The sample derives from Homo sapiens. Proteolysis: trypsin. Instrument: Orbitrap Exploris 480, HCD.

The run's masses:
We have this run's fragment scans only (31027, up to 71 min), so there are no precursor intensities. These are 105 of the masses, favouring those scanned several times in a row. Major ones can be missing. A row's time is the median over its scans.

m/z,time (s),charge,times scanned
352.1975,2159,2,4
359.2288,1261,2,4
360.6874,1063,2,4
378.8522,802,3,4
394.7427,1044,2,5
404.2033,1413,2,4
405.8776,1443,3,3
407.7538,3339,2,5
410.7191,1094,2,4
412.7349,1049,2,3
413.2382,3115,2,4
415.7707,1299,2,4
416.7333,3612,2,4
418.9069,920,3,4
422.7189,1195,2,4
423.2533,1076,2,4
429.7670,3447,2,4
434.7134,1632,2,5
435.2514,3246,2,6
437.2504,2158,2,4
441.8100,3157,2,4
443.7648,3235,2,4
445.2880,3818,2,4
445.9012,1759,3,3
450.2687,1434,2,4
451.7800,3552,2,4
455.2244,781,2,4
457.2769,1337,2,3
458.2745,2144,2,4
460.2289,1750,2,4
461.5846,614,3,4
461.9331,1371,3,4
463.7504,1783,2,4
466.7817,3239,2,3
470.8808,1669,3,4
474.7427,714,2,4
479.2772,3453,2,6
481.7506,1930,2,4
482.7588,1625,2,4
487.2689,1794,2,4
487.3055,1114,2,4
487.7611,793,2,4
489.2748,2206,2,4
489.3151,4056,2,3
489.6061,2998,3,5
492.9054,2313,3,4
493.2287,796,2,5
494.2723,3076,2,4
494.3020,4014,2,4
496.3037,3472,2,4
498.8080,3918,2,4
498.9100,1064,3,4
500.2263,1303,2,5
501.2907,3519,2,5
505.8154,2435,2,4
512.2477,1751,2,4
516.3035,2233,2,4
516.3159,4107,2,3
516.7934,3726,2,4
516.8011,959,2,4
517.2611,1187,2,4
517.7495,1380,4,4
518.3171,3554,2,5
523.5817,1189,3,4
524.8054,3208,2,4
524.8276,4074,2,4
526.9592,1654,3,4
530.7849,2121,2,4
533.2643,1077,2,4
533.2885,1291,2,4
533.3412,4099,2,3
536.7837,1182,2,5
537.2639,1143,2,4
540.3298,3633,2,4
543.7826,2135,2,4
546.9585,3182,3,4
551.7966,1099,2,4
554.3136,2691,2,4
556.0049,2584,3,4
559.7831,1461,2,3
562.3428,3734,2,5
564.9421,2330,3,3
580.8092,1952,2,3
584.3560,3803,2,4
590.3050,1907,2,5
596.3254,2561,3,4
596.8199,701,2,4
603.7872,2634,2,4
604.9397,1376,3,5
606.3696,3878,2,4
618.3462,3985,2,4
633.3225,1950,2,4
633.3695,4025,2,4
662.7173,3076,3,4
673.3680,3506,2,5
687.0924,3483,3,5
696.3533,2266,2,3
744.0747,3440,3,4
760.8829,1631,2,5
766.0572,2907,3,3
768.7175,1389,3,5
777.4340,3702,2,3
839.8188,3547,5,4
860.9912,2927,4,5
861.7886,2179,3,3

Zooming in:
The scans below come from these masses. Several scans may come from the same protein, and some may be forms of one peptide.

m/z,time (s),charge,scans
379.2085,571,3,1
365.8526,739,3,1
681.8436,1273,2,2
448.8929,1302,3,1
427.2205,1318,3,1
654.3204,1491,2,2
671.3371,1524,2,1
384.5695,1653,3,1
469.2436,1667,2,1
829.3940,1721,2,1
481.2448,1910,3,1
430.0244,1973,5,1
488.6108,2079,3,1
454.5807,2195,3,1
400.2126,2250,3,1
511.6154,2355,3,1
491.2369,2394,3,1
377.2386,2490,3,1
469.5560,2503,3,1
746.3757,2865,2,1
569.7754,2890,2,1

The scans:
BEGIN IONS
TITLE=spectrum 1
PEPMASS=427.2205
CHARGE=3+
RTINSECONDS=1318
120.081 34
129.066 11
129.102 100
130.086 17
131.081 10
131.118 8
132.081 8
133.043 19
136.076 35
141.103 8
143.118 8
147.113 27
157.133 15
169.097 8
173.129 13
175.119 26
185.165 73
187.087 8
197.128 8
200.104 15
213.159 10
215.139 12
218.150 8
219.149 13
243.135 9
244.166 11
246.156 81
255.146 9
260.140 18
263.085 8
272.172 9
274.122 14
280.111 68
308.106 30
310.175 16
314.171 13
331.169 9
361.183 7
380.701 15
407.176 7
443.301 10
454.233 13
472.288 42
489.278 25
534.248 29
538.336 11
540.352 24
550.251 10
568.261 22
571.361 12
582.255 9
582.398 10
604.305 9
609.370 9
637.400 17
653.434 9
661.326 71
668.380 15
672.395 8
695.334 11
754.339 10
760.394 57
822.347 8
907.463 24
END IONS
Fragment ions: 246.156 (y2); 185.165 (a2); 661.326 (y6); 760.394 (y7); 120.081 (imm F); 534.248 (y9(2+)); 175.119 (y1); 489.278 (y4); 907.463 (y8); 133.043 (imm C(cam)); 380.701 (y7(2+)); 454.233 (y8(2+)); 213.159 (b2); 604.305 (y5); 331.169 (y6(2+)); 407.176 (int. C[+57.0215]FV); 361.183 (y3)
Peptide: VIC[+57.0215]FVGDKDAR (firm, 99%)

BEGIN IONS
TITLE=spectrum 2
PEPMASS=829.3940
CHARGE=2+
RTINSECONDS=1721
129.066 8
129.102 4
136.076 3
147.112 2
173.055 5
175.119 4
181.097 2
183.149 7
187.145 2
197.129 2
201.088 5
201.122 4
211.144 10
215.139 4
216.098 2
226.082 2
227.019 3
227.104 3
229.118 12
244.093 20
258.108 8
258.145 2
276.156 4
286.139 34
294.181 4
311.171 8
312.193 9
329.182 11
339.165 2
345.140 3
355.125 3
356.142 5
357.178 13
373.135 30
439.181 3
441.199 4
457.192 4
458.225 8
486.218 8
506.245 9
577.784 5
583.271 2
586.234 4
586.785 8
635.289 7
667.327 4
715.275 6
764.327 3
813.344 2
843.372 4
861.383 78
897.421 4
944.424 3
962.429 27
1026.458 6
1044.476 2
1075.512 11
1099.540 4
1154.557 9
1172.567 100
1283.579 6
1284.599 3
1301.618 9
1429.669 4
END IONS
Fragment ions: 1172.567 (y10); 861.383 (y7); 286.139 (b3); 373.135 (int. DGAE); 962.429 (y8); 244.093 (int. DGA); 357.178 (b4); 229.118 (b2); 329.182 (a4); 1075.512 (y9); 211.144 (int. PL); 312.193 (int. PLT); 506.245 (y4); 1301.618 (y11); 1154.557 (y10-H2O); 258.108 (int. GAE); 458.225 (a5); 586.785 (y10(2+)); 486.218 (b5); 129.066 (int. GA); 183.149 (int. PL-CO); 635.289 (y5); 715.275 (int. PEETEE); 356.142 (int. PEE); 173.055 (int. DG); 577.784 (y10-H2O(2+)); 201.088 (int. AE); 843.372 (y7-H2O); 201.122 (a2); 1429.669 (y13); 667.327 (int. PLTPEE); 586.234 (int. PEETE); 129.102 (y1-H2O); 276.156 (y2); 294.181 (int. PLT-H2O); 457.192 (int. TPEE); 215.139 (int. LT); 227.104 (int. EP); 944.424 (y8-H2O); 764.327 (y6); 339.165 (b4-H2O); 197.129 (int. LT-H2O); 258.145 (a3); 583.271 (b6); 147.112 (y1); 187.145 (int. LT-CO)
Peptide: IDGAEPLTPEETEEK (firm, 99%)

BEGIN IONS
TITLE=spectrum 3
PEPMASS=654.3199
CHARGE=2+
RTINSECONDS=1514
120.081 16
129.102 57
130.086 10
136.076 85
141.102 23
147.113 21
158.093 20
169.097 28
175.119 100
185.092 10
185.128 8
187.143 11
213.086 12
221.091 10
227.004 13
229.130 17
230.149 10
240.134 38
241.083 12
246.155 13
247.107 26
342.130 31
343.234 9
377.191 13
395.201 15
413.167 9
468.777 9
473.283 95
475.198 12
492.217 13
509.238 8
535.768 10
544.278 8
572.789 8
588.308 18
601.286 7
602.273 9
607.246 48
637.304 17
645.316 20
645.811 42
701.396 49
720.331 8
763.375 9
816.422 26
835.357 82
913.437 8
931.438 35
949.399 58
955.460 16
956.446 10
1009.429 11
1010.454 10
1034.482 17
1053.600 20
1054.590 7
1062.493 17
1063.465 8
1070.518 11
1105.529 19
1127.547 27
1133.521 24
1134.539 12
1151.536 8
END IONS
Fragment ions: 175.119 (y1); 473.283 (y4); 136.076 (imm Y); 835.357 (b7); 949.399 (b8); 701.396 (y6); 607.246 (b5); 645.811 (prec-NH3(2+)); 931.438 (y8); 1127.547 (y10-NH3); 816.422 (y7); 1133.521 (b10); 158.093 (y1-NH3); 645.316 (prec-H2O(2+)); 1105.529 (a10); 588.308 (y5); 229.130 (y2-NH3); 1034.482 (a9); 1062.493 (b9); 246.155 (y2); 492.217 (b4); 377.191 (b3); 475.198 (b8(2+)); 1070.518 (y9-NH3); 221.091 (b2); 535.768 (y9-NH3(2+)); 572.789 (y10(2+)); 544.278 (y9(2+)); 913.437 (y8-H2O); 185.128 (int. IA); 720.331 (b6)
Peptide: YGRDDIDNIAR (firm, 99%)

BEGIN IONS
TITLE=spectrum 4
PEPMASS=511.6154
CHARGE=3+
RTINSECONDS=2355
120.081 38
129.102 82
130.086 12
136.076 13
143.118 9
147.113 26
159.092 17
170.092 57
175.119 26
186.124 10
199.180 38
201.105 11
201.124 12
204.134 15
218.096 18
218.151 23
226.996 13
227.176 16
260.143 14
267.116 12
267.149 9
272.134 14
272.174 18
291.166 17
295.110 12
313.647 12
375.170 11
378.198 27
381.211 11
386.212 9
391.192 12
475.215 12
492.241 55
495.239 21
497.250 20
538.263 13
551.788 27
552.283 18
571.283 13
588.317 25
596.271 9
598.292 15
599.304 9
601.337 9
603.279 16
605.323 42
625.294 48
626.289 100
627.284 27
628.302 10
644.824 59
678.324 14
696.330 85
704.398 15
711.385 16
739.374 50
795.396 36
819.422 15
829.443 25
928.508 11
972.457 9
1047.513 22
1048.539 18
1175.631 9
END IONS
Fragment ions: 129.102 (y1-H2O); 492.241 (y5); 605.323 (y6); 199.180 (a2); 378.198 (y4); 147.113 (y1); 588.317 (y11(2+)); 829.443 (b7); 291.166 (y3); 227.176 (b2); 819.422 (y8); 204.134 (y2); 704.398 (y7); 475.215 (y5-NH3); 130.086 (y1-NH3); 375.170 (int. MKD); 186.124 (y2-H2O); 601.337 (b5); 1175.631 (y11)
Peptide: ILMKDIDVLNSSGK (firm, 99%)

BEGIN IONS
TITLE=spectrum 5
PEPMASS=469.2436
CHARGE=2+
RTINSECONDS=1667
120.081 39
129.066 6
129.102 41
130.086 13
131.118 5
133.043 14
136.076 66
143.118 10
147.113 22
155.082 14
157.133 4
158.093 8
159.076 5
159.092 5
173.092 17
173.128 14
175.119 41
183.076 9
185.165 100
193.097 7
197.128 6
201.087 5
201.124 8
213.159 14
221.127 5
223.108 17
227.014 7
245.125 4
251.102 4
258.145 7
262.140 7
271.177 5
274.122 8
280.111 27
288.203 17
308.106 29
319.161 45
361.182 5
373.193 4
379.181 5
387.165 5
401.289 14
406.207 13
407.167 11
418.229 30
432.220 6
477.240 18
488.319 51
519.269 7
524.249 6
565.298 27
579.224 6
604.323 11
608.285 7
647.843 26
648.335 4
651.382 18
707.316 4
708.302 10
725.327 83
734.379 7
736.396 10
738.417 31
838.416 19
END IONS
Compared with scan 1, this peptide measures about 342.17 Da lighter. Shared peaks include that scan's b2. Shifted by that mass: scan 1's y4 to 147.113 (y1 here), y5 to 262.140 (y2 here), y6 to 319.161 (y3 here), y7 to 418.229 (y4 here), y8 to 565.298 (y5 here).
Fragment ions: 185.165 (a2); 725.327 (y6); 319.161 (y3); 129.102 (y1-H2O); 120.081 (imm F); 418.229 (y4); 565.298 (y5); 147.113 (y1); 838.416 (y7); 213.159 (b2); 133.043 (imm C(cam)); 130.086 (y1-NH3); 708.302 (y6-NH3); 262.140 (y2); 707.316 (y6-H2O); 373.193 (b3)
Peptide: VIC[+57.0215]FVGDK (firm, 99%)

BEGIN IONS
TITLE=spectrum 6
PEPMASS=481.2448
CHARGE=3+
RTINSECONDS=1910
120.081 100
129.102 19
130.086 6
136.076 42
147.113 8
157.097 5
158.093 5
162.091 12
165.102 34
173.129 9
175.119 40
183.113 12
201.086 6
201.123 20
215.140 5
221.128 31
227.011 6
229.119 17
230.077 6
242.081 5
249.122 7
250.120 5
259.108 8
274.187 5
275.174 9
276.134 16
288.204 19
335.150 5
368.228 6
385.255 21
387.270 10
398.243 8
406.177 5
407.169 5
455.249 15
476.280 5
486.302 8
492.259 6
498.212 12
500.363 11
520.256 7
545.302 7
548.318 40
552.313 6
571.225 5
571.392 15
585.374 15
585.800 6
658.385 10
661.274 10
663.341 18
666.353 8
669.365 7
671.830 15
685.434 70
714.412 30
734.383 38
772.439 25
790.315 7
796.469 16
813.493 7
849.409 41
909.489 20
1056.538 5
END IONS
Fragment ions: 120.081 (imm F); 175.119 (y1); 772.439 (y6); 909.489 (y7); 129.102 (a2); 288.204 (y2); 455.249 (y7(2+)); 671.830 (y11(2+)); 658.385 (y5); 545.302 (y4); 585.800 (y9(2+)); 1056.538 (y8); 158.093 (y1-NH3); 157.097 (b2)
Peptide: VGN[+0.9840]NFHNLQEIR (good, 85%); or VGNN[+0.9840]FHNLQEIR (speculative, 10%)

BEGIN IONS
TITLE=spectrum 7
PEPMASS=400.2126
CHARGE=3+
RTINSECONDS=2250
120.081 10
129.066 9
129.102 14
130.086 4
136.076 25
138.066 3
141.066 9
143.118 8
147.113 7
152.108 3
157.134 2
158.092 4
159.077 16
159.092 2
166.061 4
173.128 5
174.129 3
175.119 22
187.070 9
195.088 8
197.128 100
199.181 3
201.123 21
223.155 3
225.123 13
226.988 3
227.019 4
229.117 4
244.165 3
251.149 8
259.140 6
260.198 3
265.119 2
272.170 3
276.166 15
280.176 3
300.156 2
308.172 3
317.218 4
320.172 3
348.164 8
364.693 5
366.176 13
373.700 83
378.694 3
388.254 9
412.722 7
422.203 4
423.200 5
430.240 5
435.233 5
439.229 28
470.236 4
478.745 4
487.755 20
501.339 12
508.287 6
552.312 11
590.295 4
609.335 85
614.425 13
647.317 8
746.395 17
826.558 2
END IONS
Fragment ions: 197.128 (a2); 609.335 (y5); 373.700 (y6(2+)); 439.229 (y3); 136.076 (imm Y); 175.119 (y1); 201.123 (int. LD-CO); 487.755 (y8(2+)); 746.395 (y6); 276.166 (y2); 225.123 (b2); 366.176 (int. DLH); 552.312 (y4); 647.317 (b6); 251.149 (int. LH); 195.088 (int. HG); 259.140 (y2-NH3); 364.693 (y6-H2O(2+)); 423.200 (int. DLHG); 430.240 (y7(2+)); 158.092 (y1-NH3); 590.295 (b5); 422.203 (y3-NH3); 229.117 (int. LD); 478.745 (y8-H2O(2+)); 308.172 (int. LHG); 223.155 (int. LH-CO); 265.119 (int. YT)
Peptide: [-18.0106]-ELDLHGLYTR (fair, 75%); or another sequence or form (speculative, 25%)

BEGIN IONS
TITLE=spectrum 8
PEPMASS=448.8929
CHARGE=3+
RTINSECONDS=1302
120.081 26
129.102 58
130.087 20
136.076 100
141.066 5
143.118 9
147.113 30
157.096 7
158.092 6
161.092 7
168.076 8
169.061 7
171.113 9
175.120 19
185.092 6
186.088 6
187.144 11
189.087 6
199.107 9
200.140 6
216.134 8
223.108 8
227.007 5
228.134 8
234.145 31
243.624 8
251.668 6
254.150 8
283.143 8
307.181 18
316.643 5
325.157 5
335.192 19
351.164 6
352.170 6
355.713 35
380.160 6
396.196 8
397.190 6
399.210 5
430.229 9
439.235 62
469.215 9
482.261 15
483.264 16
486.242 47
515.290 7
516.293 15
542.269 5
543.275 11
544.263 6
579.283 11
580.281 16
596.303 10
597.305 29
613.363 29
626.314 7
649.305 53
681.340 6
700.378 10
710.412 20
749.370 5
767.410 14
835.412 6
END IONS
Fragment ions: 136.076 (imm Y); 439.235 (int. KFY); 649.305 (y6); 486.242 (y5); 597.305 (b5); 120.081 (imm F); 175.120 (y1); 580.281 (b5-NH3); 579.283 (b5-H2O); 430.229 (b7(2+)); 469.215 (y5-NH3); 243.624 (y5(2+)); 200.140 (b2); 835.412 (y8); 158.092 (y1-NH3); 325.157 (y6(2+)); 316.643 (y6-NH3(2+))
Peptide: AKFYSVYGS[-18.0106]GQR (good, 85%); or another sequence or form (speculative, 15%)

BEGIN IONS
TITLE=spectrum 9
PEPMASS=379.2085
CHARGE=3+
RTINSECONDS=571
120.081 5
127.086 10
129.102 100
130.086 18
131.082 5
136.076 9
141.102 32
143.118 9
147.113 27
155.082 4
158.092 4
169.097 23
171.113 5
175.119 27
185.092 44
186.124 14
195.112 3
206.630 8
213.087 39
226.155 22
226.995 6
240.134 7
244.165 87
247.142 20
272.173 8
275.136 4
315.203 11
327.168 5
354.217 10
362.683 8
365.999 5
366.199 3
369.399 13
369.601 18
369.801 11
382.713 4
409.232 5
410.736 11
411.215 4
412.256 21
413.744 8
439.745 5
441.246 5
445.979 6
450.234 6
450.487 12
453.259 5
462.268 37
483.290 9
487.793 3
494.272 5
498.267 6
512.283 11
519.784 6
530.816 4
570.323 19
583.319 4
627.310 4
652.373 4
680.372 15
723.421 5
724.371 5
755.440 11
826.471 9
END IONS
Fragment ions: 129.102 (y1-H2O); 244.165 (y2); 185.092 (a2); 213.087 (b2); 462.268 (y9(2+)); 141.102 (int. PA-CO); 147.113 (y1); 169.097 (int. PA); 226.155 (y2-H2O); 412.256 (y4); 570.323 (y6); 130.086 (y1-NH3); 512.283 (int. PAK[+57.0215]SA); 315.203 (y3); 755.440 (y7); 483.290 (y5); 826.471 (y8); 206.630 (y4(2+)); 362.683 (b7(2+)); 413.744 (y8(2+)); 240.134 (int. APA); 519.784 (y10(2+)); 327.168 (b6(2+)); 724.371 (b7); 453.259 (y9-H2O(2+)); 441.246 (int. PAK[+57.0215]S); 411.215 (b8(2+)); 275.136 (b5-NH3(2+))
Peptide: PDPAK[+57.0215]SAPAPK (good, 90%)

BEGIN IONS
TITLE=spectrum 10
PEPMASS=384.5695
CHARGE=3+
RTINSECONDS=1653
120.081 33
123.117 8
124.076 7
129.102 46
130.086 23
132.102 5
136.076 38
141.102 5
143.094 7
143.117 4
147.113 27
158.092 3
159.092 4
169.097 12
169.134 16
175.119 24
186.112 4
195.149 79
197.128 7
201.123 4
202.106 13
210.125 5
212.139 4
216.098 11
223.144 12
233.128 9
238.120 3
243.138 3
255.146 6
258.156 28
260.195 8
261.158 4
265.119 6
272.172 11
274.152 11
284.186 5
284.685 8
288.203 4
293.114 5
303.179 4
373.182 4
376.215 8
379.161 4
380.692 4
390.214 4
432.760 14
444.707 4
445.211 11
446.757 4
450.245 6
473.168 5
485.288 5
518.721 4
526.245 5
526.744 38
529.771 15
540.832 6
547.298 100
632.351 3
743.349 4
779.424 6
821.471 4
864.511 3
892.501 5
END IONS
Fragment ions: 129.102 (y1-H2O); 120.081 (imm F); 147.113 (y1); 130.086 (y1-NH3); 260.195 (y2); 540.832 (y8(2+)); 779.424 (b6); 892.501 (b7); 390.214 (b6(2+)); 446.757 (b7(2+)); 632.351 (b5); 864.511 (a7)
Peptide: AKRFEFLLK (firm, 99%)

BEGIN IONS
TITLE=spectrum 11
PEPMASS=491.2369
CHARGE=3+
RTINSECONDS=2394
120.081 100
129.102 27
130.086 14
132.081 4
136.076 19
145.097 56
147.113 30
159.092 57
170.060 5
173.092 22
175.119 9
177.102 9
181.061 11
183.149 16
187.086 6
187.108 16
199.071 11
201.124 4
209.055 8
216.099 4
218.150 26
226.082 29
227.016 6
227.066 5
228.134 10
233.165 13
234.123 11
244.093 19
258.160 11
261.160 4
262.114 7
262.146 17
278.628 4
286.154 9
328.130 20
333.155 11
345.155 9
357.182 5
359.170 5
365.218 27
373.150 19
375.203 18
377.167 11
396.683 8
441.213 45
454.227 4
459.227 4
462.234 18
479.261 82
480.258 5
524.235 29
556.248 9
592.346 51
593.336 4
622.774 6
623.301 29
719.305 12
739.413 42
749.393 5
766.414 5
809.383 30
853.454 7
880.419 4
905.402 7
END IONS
Fragment ions: 159.092 (imm W); 136.076 (imm Y); 183.149 (a2); 719.305 (y5); 556.248 (y4); 175.119 (y1); 905.402 (y6); 622.774 (y9-NH3(2+)); 454.227 (b4); 278.628 (y4(2+))
Peptide: PIQDIWYHEDR (tentative, 50%); or another sequence or form (tentative, 50%)

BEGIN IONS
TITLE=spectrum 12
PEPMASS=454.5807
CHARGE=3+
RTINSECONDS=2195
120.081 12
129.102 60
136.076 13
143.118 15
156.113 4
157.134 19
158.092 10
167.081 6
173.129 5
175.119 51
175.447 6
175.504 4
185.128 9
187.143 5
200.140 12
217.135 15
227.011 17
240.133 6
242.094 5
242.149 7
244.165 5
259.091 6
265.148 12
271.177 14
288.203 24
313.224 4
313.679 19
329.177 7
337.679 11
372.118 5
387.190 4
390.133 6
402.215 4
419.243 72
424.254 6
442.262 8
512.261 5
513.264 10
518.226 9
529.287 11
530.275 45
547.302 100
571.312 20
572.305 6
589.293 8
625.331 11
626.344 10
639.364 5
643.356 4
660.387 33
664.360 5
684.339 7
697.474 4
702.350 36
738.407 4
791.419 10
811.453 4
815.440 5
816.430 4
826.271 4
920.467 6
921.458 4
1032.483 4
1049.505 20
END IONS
Fragment ions: 547.302 (y4); 419.243 (y3); 175.119 (y1); 530.275 (y4-NH3); 702.350 (b6); 660.387 (y5); 288.203 (y2); 1049.505 (y8); 571.312 (b5); 157.134 (a2); 271.177 (y2-NH3); 200.140 (int. AK); 158.092 (y1-NH3); 791.419 (y6); 518.226 (int. KEEM); 185.128 (b2); 442.262 (b4); 684.339 (b6-H2O); 242.149 (int. LQ); 390.133 (int. EEM); 424.254 (b4-H2O); 259.091 (int. EE); 920.467 (y7); 815.440 (b7); 643.356 (y5-NH3); 1032.483 (y8-NH3); 387.190 (int. KEE); 313.224 (b3); 402.215 (y3-NH3)
Peptide: LAKEEMLQMIR (firm, 99%)

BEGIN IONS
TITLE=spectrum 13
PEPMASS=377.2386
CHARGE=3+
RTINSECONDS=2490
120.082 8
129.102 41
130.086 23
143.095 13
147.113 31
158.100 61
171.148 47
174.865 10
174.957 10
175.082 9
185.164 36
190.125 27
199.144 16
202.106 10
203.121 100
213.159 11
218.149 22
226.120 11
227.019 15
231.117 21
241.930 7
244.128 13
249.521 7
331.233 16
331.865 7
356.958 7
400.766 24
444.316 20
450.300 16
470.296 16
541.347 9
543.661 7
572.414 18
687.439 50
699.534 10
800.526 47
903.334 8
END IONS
Fragment ions: 203.121 (a2); 687.439 (y6); 171.148 (int. VV-CO); 800.526 (y7); 129.102 (y1-H2O); 185.164 (int. VL-CO); 147.113 (y1); 400.766 (y7(2+)); 130.086 (y1-NH3); 218.149 (y2); 231.117 (b2); 444.316 (y4); 572.414 (y5); 331.233 (y3); 450.300 (y8(2+)); 470.296 (int. LDKL); 199.144 (int. VV); 244.128 (int. DK); 213.159 (int. VL)
Peptide: MVVLDKLLAK (firm, 99%)

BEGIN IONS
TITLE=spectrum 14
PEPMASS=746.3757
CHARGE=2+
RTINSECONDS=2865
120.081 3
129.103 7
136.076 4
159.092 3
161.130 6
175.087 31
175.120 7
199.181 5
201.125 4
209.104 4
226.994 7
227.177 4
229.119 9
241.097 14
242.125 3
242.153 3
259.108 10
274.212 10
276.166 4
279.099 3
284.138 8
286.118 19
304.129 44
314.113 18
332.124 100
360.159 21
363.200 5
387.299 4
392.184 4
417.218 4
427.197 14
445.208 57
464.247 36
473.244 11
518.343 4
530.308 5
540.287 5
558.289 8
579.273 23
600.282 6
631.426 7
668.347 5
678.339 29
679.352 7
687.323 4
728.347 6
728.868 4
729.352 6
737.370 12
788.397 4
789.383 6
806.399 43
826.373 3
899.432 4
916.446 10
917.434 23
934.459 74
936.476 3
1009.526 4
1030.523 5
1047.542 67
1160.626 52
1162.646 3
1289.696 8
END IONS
Fragment ions: -
Peptide: none found

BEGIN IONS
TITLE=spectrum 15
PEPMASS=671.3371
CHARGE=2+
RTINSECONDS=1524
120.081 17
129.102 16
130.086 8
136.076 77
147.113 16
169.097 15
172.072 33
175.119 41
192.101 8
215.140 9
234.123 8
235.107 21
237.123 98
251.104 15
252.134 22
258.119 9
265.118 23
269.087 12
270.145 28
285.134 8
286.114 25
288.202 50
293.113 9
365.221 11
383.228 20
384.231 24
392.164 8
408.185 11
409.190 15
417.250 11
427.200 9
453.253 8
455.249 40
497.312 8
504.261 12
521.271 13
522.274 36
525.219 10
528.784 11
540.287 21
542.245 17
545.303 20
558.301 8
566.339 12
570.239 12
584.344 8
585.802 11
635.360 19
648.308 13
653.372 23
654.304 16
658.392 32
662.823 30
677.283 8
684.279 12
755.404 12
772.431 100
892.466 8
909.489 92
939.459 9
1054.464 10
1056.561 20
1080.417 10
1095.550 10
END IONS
Against scan 6, this peptide measures about 100.05 Da lighter. Shared peaks include that scan's y2, y4, y5, y6, y7, y7(2+), y8 and y9(2+).
Fragment ions: 772.431 (y6); 909.489 (y7); 288.202 (y2); 175.119 (y1); 455.249 (y7(2+)); 172.072 (b2); 658.392 (y5); 662.823 (prec-NH3(2+)); 286.114 (b3); 1056.561 (y8); 545.303 (y4); 542.245 (a5); 120.081 (imm F); 269.087 (b3-NH3); 755.404 (y6-NH3); 684.279 (b6); 570.239 (b5); 417.250 (y3); 585.802 (y9(2+)); 528.784 (y8(2+)); 1054.464 (b9); 258.119 (a3); 892.466 (y7-NH3); 285.134 (int. FH)
Peptide: GNNFHNLQEIR (firm, 99%)

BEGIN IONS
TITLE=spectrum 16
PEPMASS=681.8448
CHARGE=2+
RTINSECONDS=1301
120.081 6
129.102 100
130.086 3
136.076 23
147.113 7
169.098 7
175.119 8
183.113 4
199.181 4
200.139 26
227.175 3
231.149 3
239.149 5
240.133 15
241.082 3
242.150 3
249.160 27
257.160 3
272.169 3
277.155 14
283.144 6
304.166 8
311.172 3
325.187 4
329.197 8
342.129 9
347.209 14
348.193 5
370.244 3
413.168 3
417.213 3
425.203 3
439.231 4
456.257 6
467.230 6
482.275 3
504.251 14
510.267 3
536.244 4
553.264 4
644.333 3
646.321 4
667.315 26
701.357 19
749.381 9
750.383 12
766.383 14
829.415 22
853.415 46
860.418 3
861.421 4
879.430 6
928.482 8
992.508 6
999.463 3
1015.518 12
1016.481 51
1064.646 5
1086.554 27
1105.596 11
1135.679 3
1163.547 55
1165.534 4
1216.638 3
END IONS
Against scan 8, this peptide measures about 18.02 Da heavier. The peaks in common include that scan's b2 and y1. Shifted by that mass: that scan's y5 to 504.251, y6 to 667.315, y8 to 853.415.
Fragment ions: 1163.547 (y10); 1016.481 (y9); 853.415 (y8); 667.315 (y6); 200.139 (b2); 136.076 (imm Y); 766.383 (y7); 504.251 (y5); 347.209 (b3); 175.119 (y1); 329.197 (b3-H2O); 120.081 (imm F); 439.231 (int. KFY); 646.321 (y11(2+)); 183.113 (b2-NH3); 482.275 (a4); 510.267 (b4)
Peptide: AKFYSVYGSGQR (firm, 99%)

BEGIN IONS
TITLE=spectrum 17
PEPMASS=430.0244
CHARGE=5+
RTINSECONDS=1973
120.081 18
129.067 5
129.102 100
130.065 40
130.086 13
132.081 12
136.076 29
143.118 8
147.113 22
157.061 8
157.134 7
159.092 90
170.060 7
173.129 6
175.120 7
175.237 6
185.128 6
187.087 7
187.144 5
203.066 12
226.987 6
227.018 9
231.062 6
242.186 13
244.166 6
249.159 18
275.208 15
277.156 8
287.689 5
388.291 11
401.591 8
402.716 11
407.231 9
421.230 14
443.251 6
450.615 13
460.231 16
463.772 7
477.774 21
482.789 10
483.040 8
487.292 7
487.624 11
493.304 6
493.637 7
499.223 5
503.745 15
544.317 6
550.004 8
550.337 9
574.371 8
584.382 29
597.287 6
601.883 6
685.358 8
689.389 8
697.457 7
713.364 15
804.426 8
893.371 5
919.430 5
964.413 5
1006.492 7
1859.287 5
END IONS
Fragment ions: 129.102 (y1-H2O); 159.092 (imm W); 147.113 (y1); 477.774 (b9(2+)); 460.231 (y7(2+)); 503.745 (y8(2+)); 275.208 (y2); 242.186 (b2); 130.086 (y1-NH3); 402.716 (y6(2+)); 388.291 (y3); 804.426 (y6); 574.371 (y4); 1006.492 (y8); 287.689 (y4(2+))
Peptide: IKEGSSRPVWSDDDWLKK (firm, 99%)

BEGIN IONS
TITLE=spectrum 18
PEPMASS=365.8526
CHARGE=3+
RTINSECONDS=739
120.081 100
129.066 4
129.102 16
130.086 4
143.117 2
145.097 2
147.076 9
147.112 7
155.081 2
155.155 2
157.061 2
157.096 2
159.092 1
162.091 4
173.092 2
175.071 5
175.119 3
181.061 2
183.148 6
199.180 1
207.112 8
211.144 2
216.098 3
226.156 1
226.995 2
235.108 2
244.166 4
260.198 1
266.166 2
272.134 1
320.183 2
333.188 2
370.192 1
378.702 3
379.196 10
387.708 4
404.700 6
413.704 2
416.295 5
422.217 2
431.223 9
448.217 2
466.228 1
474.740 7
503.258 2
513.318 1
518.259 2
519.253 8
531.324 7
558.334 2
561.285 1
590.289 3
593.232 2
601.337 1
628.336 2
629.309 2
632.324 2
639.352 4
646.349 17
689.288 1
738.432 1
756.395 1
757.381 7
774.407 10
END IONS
Fragment ions: 120.081 (imm F); 646.349 (y5); 129.102 (y1-H2O); 774.407 (y6); 379.196 (y6-NH3(2+)); 431.223 (y7(2+)); 147.076 (int. SS-CO); 207.112 (a2); 757.381 (y6-NH3); 474.740 (y8(2+)); 531.324 (y4); 147.112 (y1); 175.071 (int. SS); 416.295 (y3); 130.086 (y1-NH3); 387.708 (y6(2+)); 216.098 (int. SQ); 378.702 (y6-H2O(2+)); 628.336 (y5-H2O); 266.166 (y4(2+)); 157.061 (int. SS-H2O); 422.217 (y7-H2O(2+)); 235.108 (b2); 272.134 (int. DR); 466.228 (y8-NH3(2+)); 756.395 (y6-H2O); 260.198 (y2); 513.318 (y4-H2O)
Peptide: FSSQDDRLK (firm, 99%)

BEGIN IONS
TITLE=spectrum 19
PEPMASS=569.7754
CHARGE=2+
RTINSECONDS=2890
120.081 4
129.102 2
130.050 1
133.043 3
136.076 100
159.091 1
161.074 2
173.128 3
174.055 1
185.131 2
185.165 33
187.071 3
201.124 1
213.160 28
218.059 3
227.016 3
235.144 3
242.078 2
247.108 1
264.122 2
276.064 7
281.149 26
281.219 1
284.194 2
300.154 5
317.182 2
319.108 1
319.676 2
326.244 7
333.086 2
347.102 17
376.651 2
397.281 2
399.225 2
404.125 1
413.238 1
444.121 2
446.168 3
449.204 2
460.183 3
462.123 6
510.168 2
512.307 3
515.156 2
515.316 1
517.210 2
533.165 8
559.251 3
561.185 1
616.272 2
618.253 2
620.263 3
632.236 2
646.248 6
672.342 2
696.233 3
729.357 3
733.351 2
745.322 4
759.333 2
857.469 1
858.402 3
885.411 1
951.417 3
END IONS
Fragment ions: 136.076 (imm Y); 185.165 (a2); 213.160 (b2); 281.149 (y2); 347.102 (int. ADC[+57.0215]); 276.064 (int. DC[+57.0215]); 326.244 (b3); 300.154 (int. IAD); 512.307 (b5); 187.071 (int. AD); 218.059 (int. C[+57.0215]G); 460.183 (int. IADC[+57.0215]); 858.402 (b8); 133.043 (imm C(cam)); 729.357 (b7); 397.281 (b4); 333.086 (int. DC[+57.0215]G); 510.168 (int. C[+57.0215]GEY); 672.342 (b6); 449.204 (y4-H2O); 404.125 (int. ADC[+57.0215]G); 413.238 (int. IIAD)
Peptide: VIIADC[+57.0215]GEYV (firm, 99%)

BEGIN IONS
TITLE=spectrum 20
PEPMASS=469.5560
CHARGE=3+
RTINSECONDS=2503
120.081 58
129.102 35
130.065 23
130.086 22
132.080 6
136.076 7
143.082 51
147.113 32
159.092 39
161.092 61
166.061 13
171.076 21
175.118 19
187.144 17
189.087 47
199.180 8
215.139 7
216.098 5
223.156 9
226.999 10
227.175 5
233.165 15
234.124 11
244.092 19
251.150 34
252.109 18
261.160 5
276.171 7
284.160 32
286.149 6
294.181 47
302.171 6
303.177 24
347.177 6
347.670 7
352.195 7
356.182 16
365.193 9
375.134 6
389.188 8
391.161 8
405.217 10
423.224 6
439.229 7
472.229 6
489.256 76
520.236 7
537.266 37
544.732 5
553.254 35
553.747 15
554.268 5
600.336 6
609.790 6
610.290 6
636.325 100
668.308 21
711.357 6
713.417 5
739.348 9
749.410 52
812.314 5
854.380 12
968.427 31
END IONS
Fragment ions: 161.092 (a2); 120.081 (imm F); 189.087 (b2); 294.181 (y2); 159.092 (imm W); 537.266 (y4); 129.102 (y1-H2O); 251.150 (int. LH); 284.160 (b3-H2O); 147.113 (y1); 968.427 (y7); 130.086 (y1-NH3); 171.076 (b2-H2O); 668.308 (y5); 244.092 (int. NE); 252.109 (int. HN); 187.144 (int. TL-CO); 854.380 (y6); 405.217 (y3-H2O); 739.348 (b6); 223.156 (int. LH-CO); 365.193 (int. LHN); 391.161 (int. NEF); 276.171 (y2-H2O); 520.236 (y4-NH3); 215.139 (int. TL); 439.229 (b4); 375.134 (int. MNE); 423.224 (y3); 302.171 (b3); 610.290 (y9(2+) M+1); 609.790 (y9(2+)); 711.357 (a6); 216.098 (int. NE-CO); 544.732 (y8-NH3(2+))
Peptide: STLHNWMNEFK (firm, 99%)

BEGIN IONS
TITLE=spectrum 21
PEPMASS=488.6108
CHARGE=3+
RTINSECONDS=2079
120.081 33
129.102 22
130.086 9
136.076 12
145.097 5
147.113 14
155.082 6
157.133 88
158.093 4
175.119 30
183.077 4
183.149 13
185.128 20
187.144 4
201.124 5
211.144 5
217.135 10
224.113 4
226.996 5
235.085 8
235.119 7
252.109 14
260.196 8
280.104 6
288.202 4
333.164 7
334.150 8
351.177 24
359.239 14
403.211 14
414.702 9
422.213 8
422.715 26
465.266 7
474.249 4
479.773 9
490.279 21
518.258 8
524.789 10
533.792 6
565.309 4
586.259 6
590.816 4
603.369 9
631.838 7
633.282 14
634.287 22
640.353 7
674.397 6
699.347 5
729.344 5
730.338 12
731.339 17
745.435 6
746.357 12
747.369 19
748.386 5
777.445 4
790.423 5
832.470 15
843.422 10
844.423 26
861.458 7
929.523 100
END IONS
Fragment ions: 929.523 (y9); 157.133 (a2); 175.119 (y1); 844.423 (b9-NH3); 422.715 (b9-NH3(2+)); 351.177 (int. VNH); 490.279 (y4); 185.128 (b2); 832.470 (y8); 252.109 (int. NH); 359.239 (y3); 524.789 (y10-H2O(2+)); 603.369 (y5); 640.353 (y12(2+)); 465.266 (y9(2+)); 861.458 (b9); 631.838 (y12-NH3(2+)); 235.119 (int. HP); 745.435 (y7); 674.397 (y6); 533.792 (y10(2+)); 790.423 (b8); 158.093 (y1-NH3); 224.113 (int. NH-CO); 288.202 (y2); 590.816 (y11(2+))
Peptide: AIVNHPSAALMALR (firm, 99%)

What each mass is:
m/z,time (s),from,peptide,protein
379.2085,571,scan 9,PDPAK[+57.0215]SAPAPK,H2BC17 (or a close relative)
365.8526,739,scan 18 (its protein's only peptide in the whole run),FSSQDDRLK,PNISR (rests on one peptide)
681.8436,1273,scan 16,AKFYSVYGSGQR,MRPS23
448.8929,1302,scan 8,AKFYSVYGS[-18.0106]GQR,MRPS23
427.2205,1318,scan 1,VIC[+57.0215]FVGDKDAR,SMARCA1
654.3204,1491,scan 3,YGRDDIDNIAR,SMARCA1
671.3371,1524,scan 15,GNNFHNLQEIR,ANAPC10
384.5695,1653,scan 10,AKRFEFLLK,SMARCA1
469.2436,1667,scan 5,VIC[+57.0215]FVGDK,SMARCA1
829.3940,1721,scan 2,IDGAEPLTPEETEEK,SMARCA1
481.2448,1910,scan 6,VGN[+0.9840]NFHNLQEIR (site uncertain),ANAPC10
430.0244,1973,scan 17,IKEGSSRPVWSDDDWLKK,PPIE
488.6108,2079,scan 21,AIVNHPSAALMALR,ARID2
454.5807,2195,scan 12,LAKEEMLQMIR,SMARCA1
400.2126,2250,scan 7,[-18.0106]-ELDLHGLYTR (uncertain),"ARID2, if the peptide is right"
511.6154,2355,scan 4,ILMKDIDVLNSSGK,SMARCA1
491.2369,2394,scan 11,PIQDIWYHEDR (only a guess),"MRPS23, if the peptide is right"
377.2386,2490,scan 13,MVVLDKLLAK,SMARCA1
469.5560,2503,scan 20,STLHNWMNEFK,SMARCA1
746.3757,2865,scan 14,no label,-
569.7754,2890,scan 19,VIIADC[+57.0215]GEYV,PPIE

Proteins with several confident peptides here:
- Scans 1, 2, 3, 4, 5, 10, 12, 13 and 20: 9 peptides of SWI/SNF-related matrix-associated actin-dependent regulator of chromatin subfamily A member 1 (SMARCA1, P28370). These scans cover residues 92-100, 242-252, 260-270, 430-443, 488-497, 648-658, 823-837 and 863-873 of its 1042 residues.
- Scans 6 and 15: 2 peptides of Anaphase-promoting complex subunit 10 (ANAPC10, Q9UM13). These scans cover residues 98-109 of its 185 residues.
- Scans 17 and 19: 2 peptides of Peptidyl-prolyl cis-trans isomerase E (PPIE, Q9UNP9). These scans cover residues 87-104 and 292-301 of its 301 residues.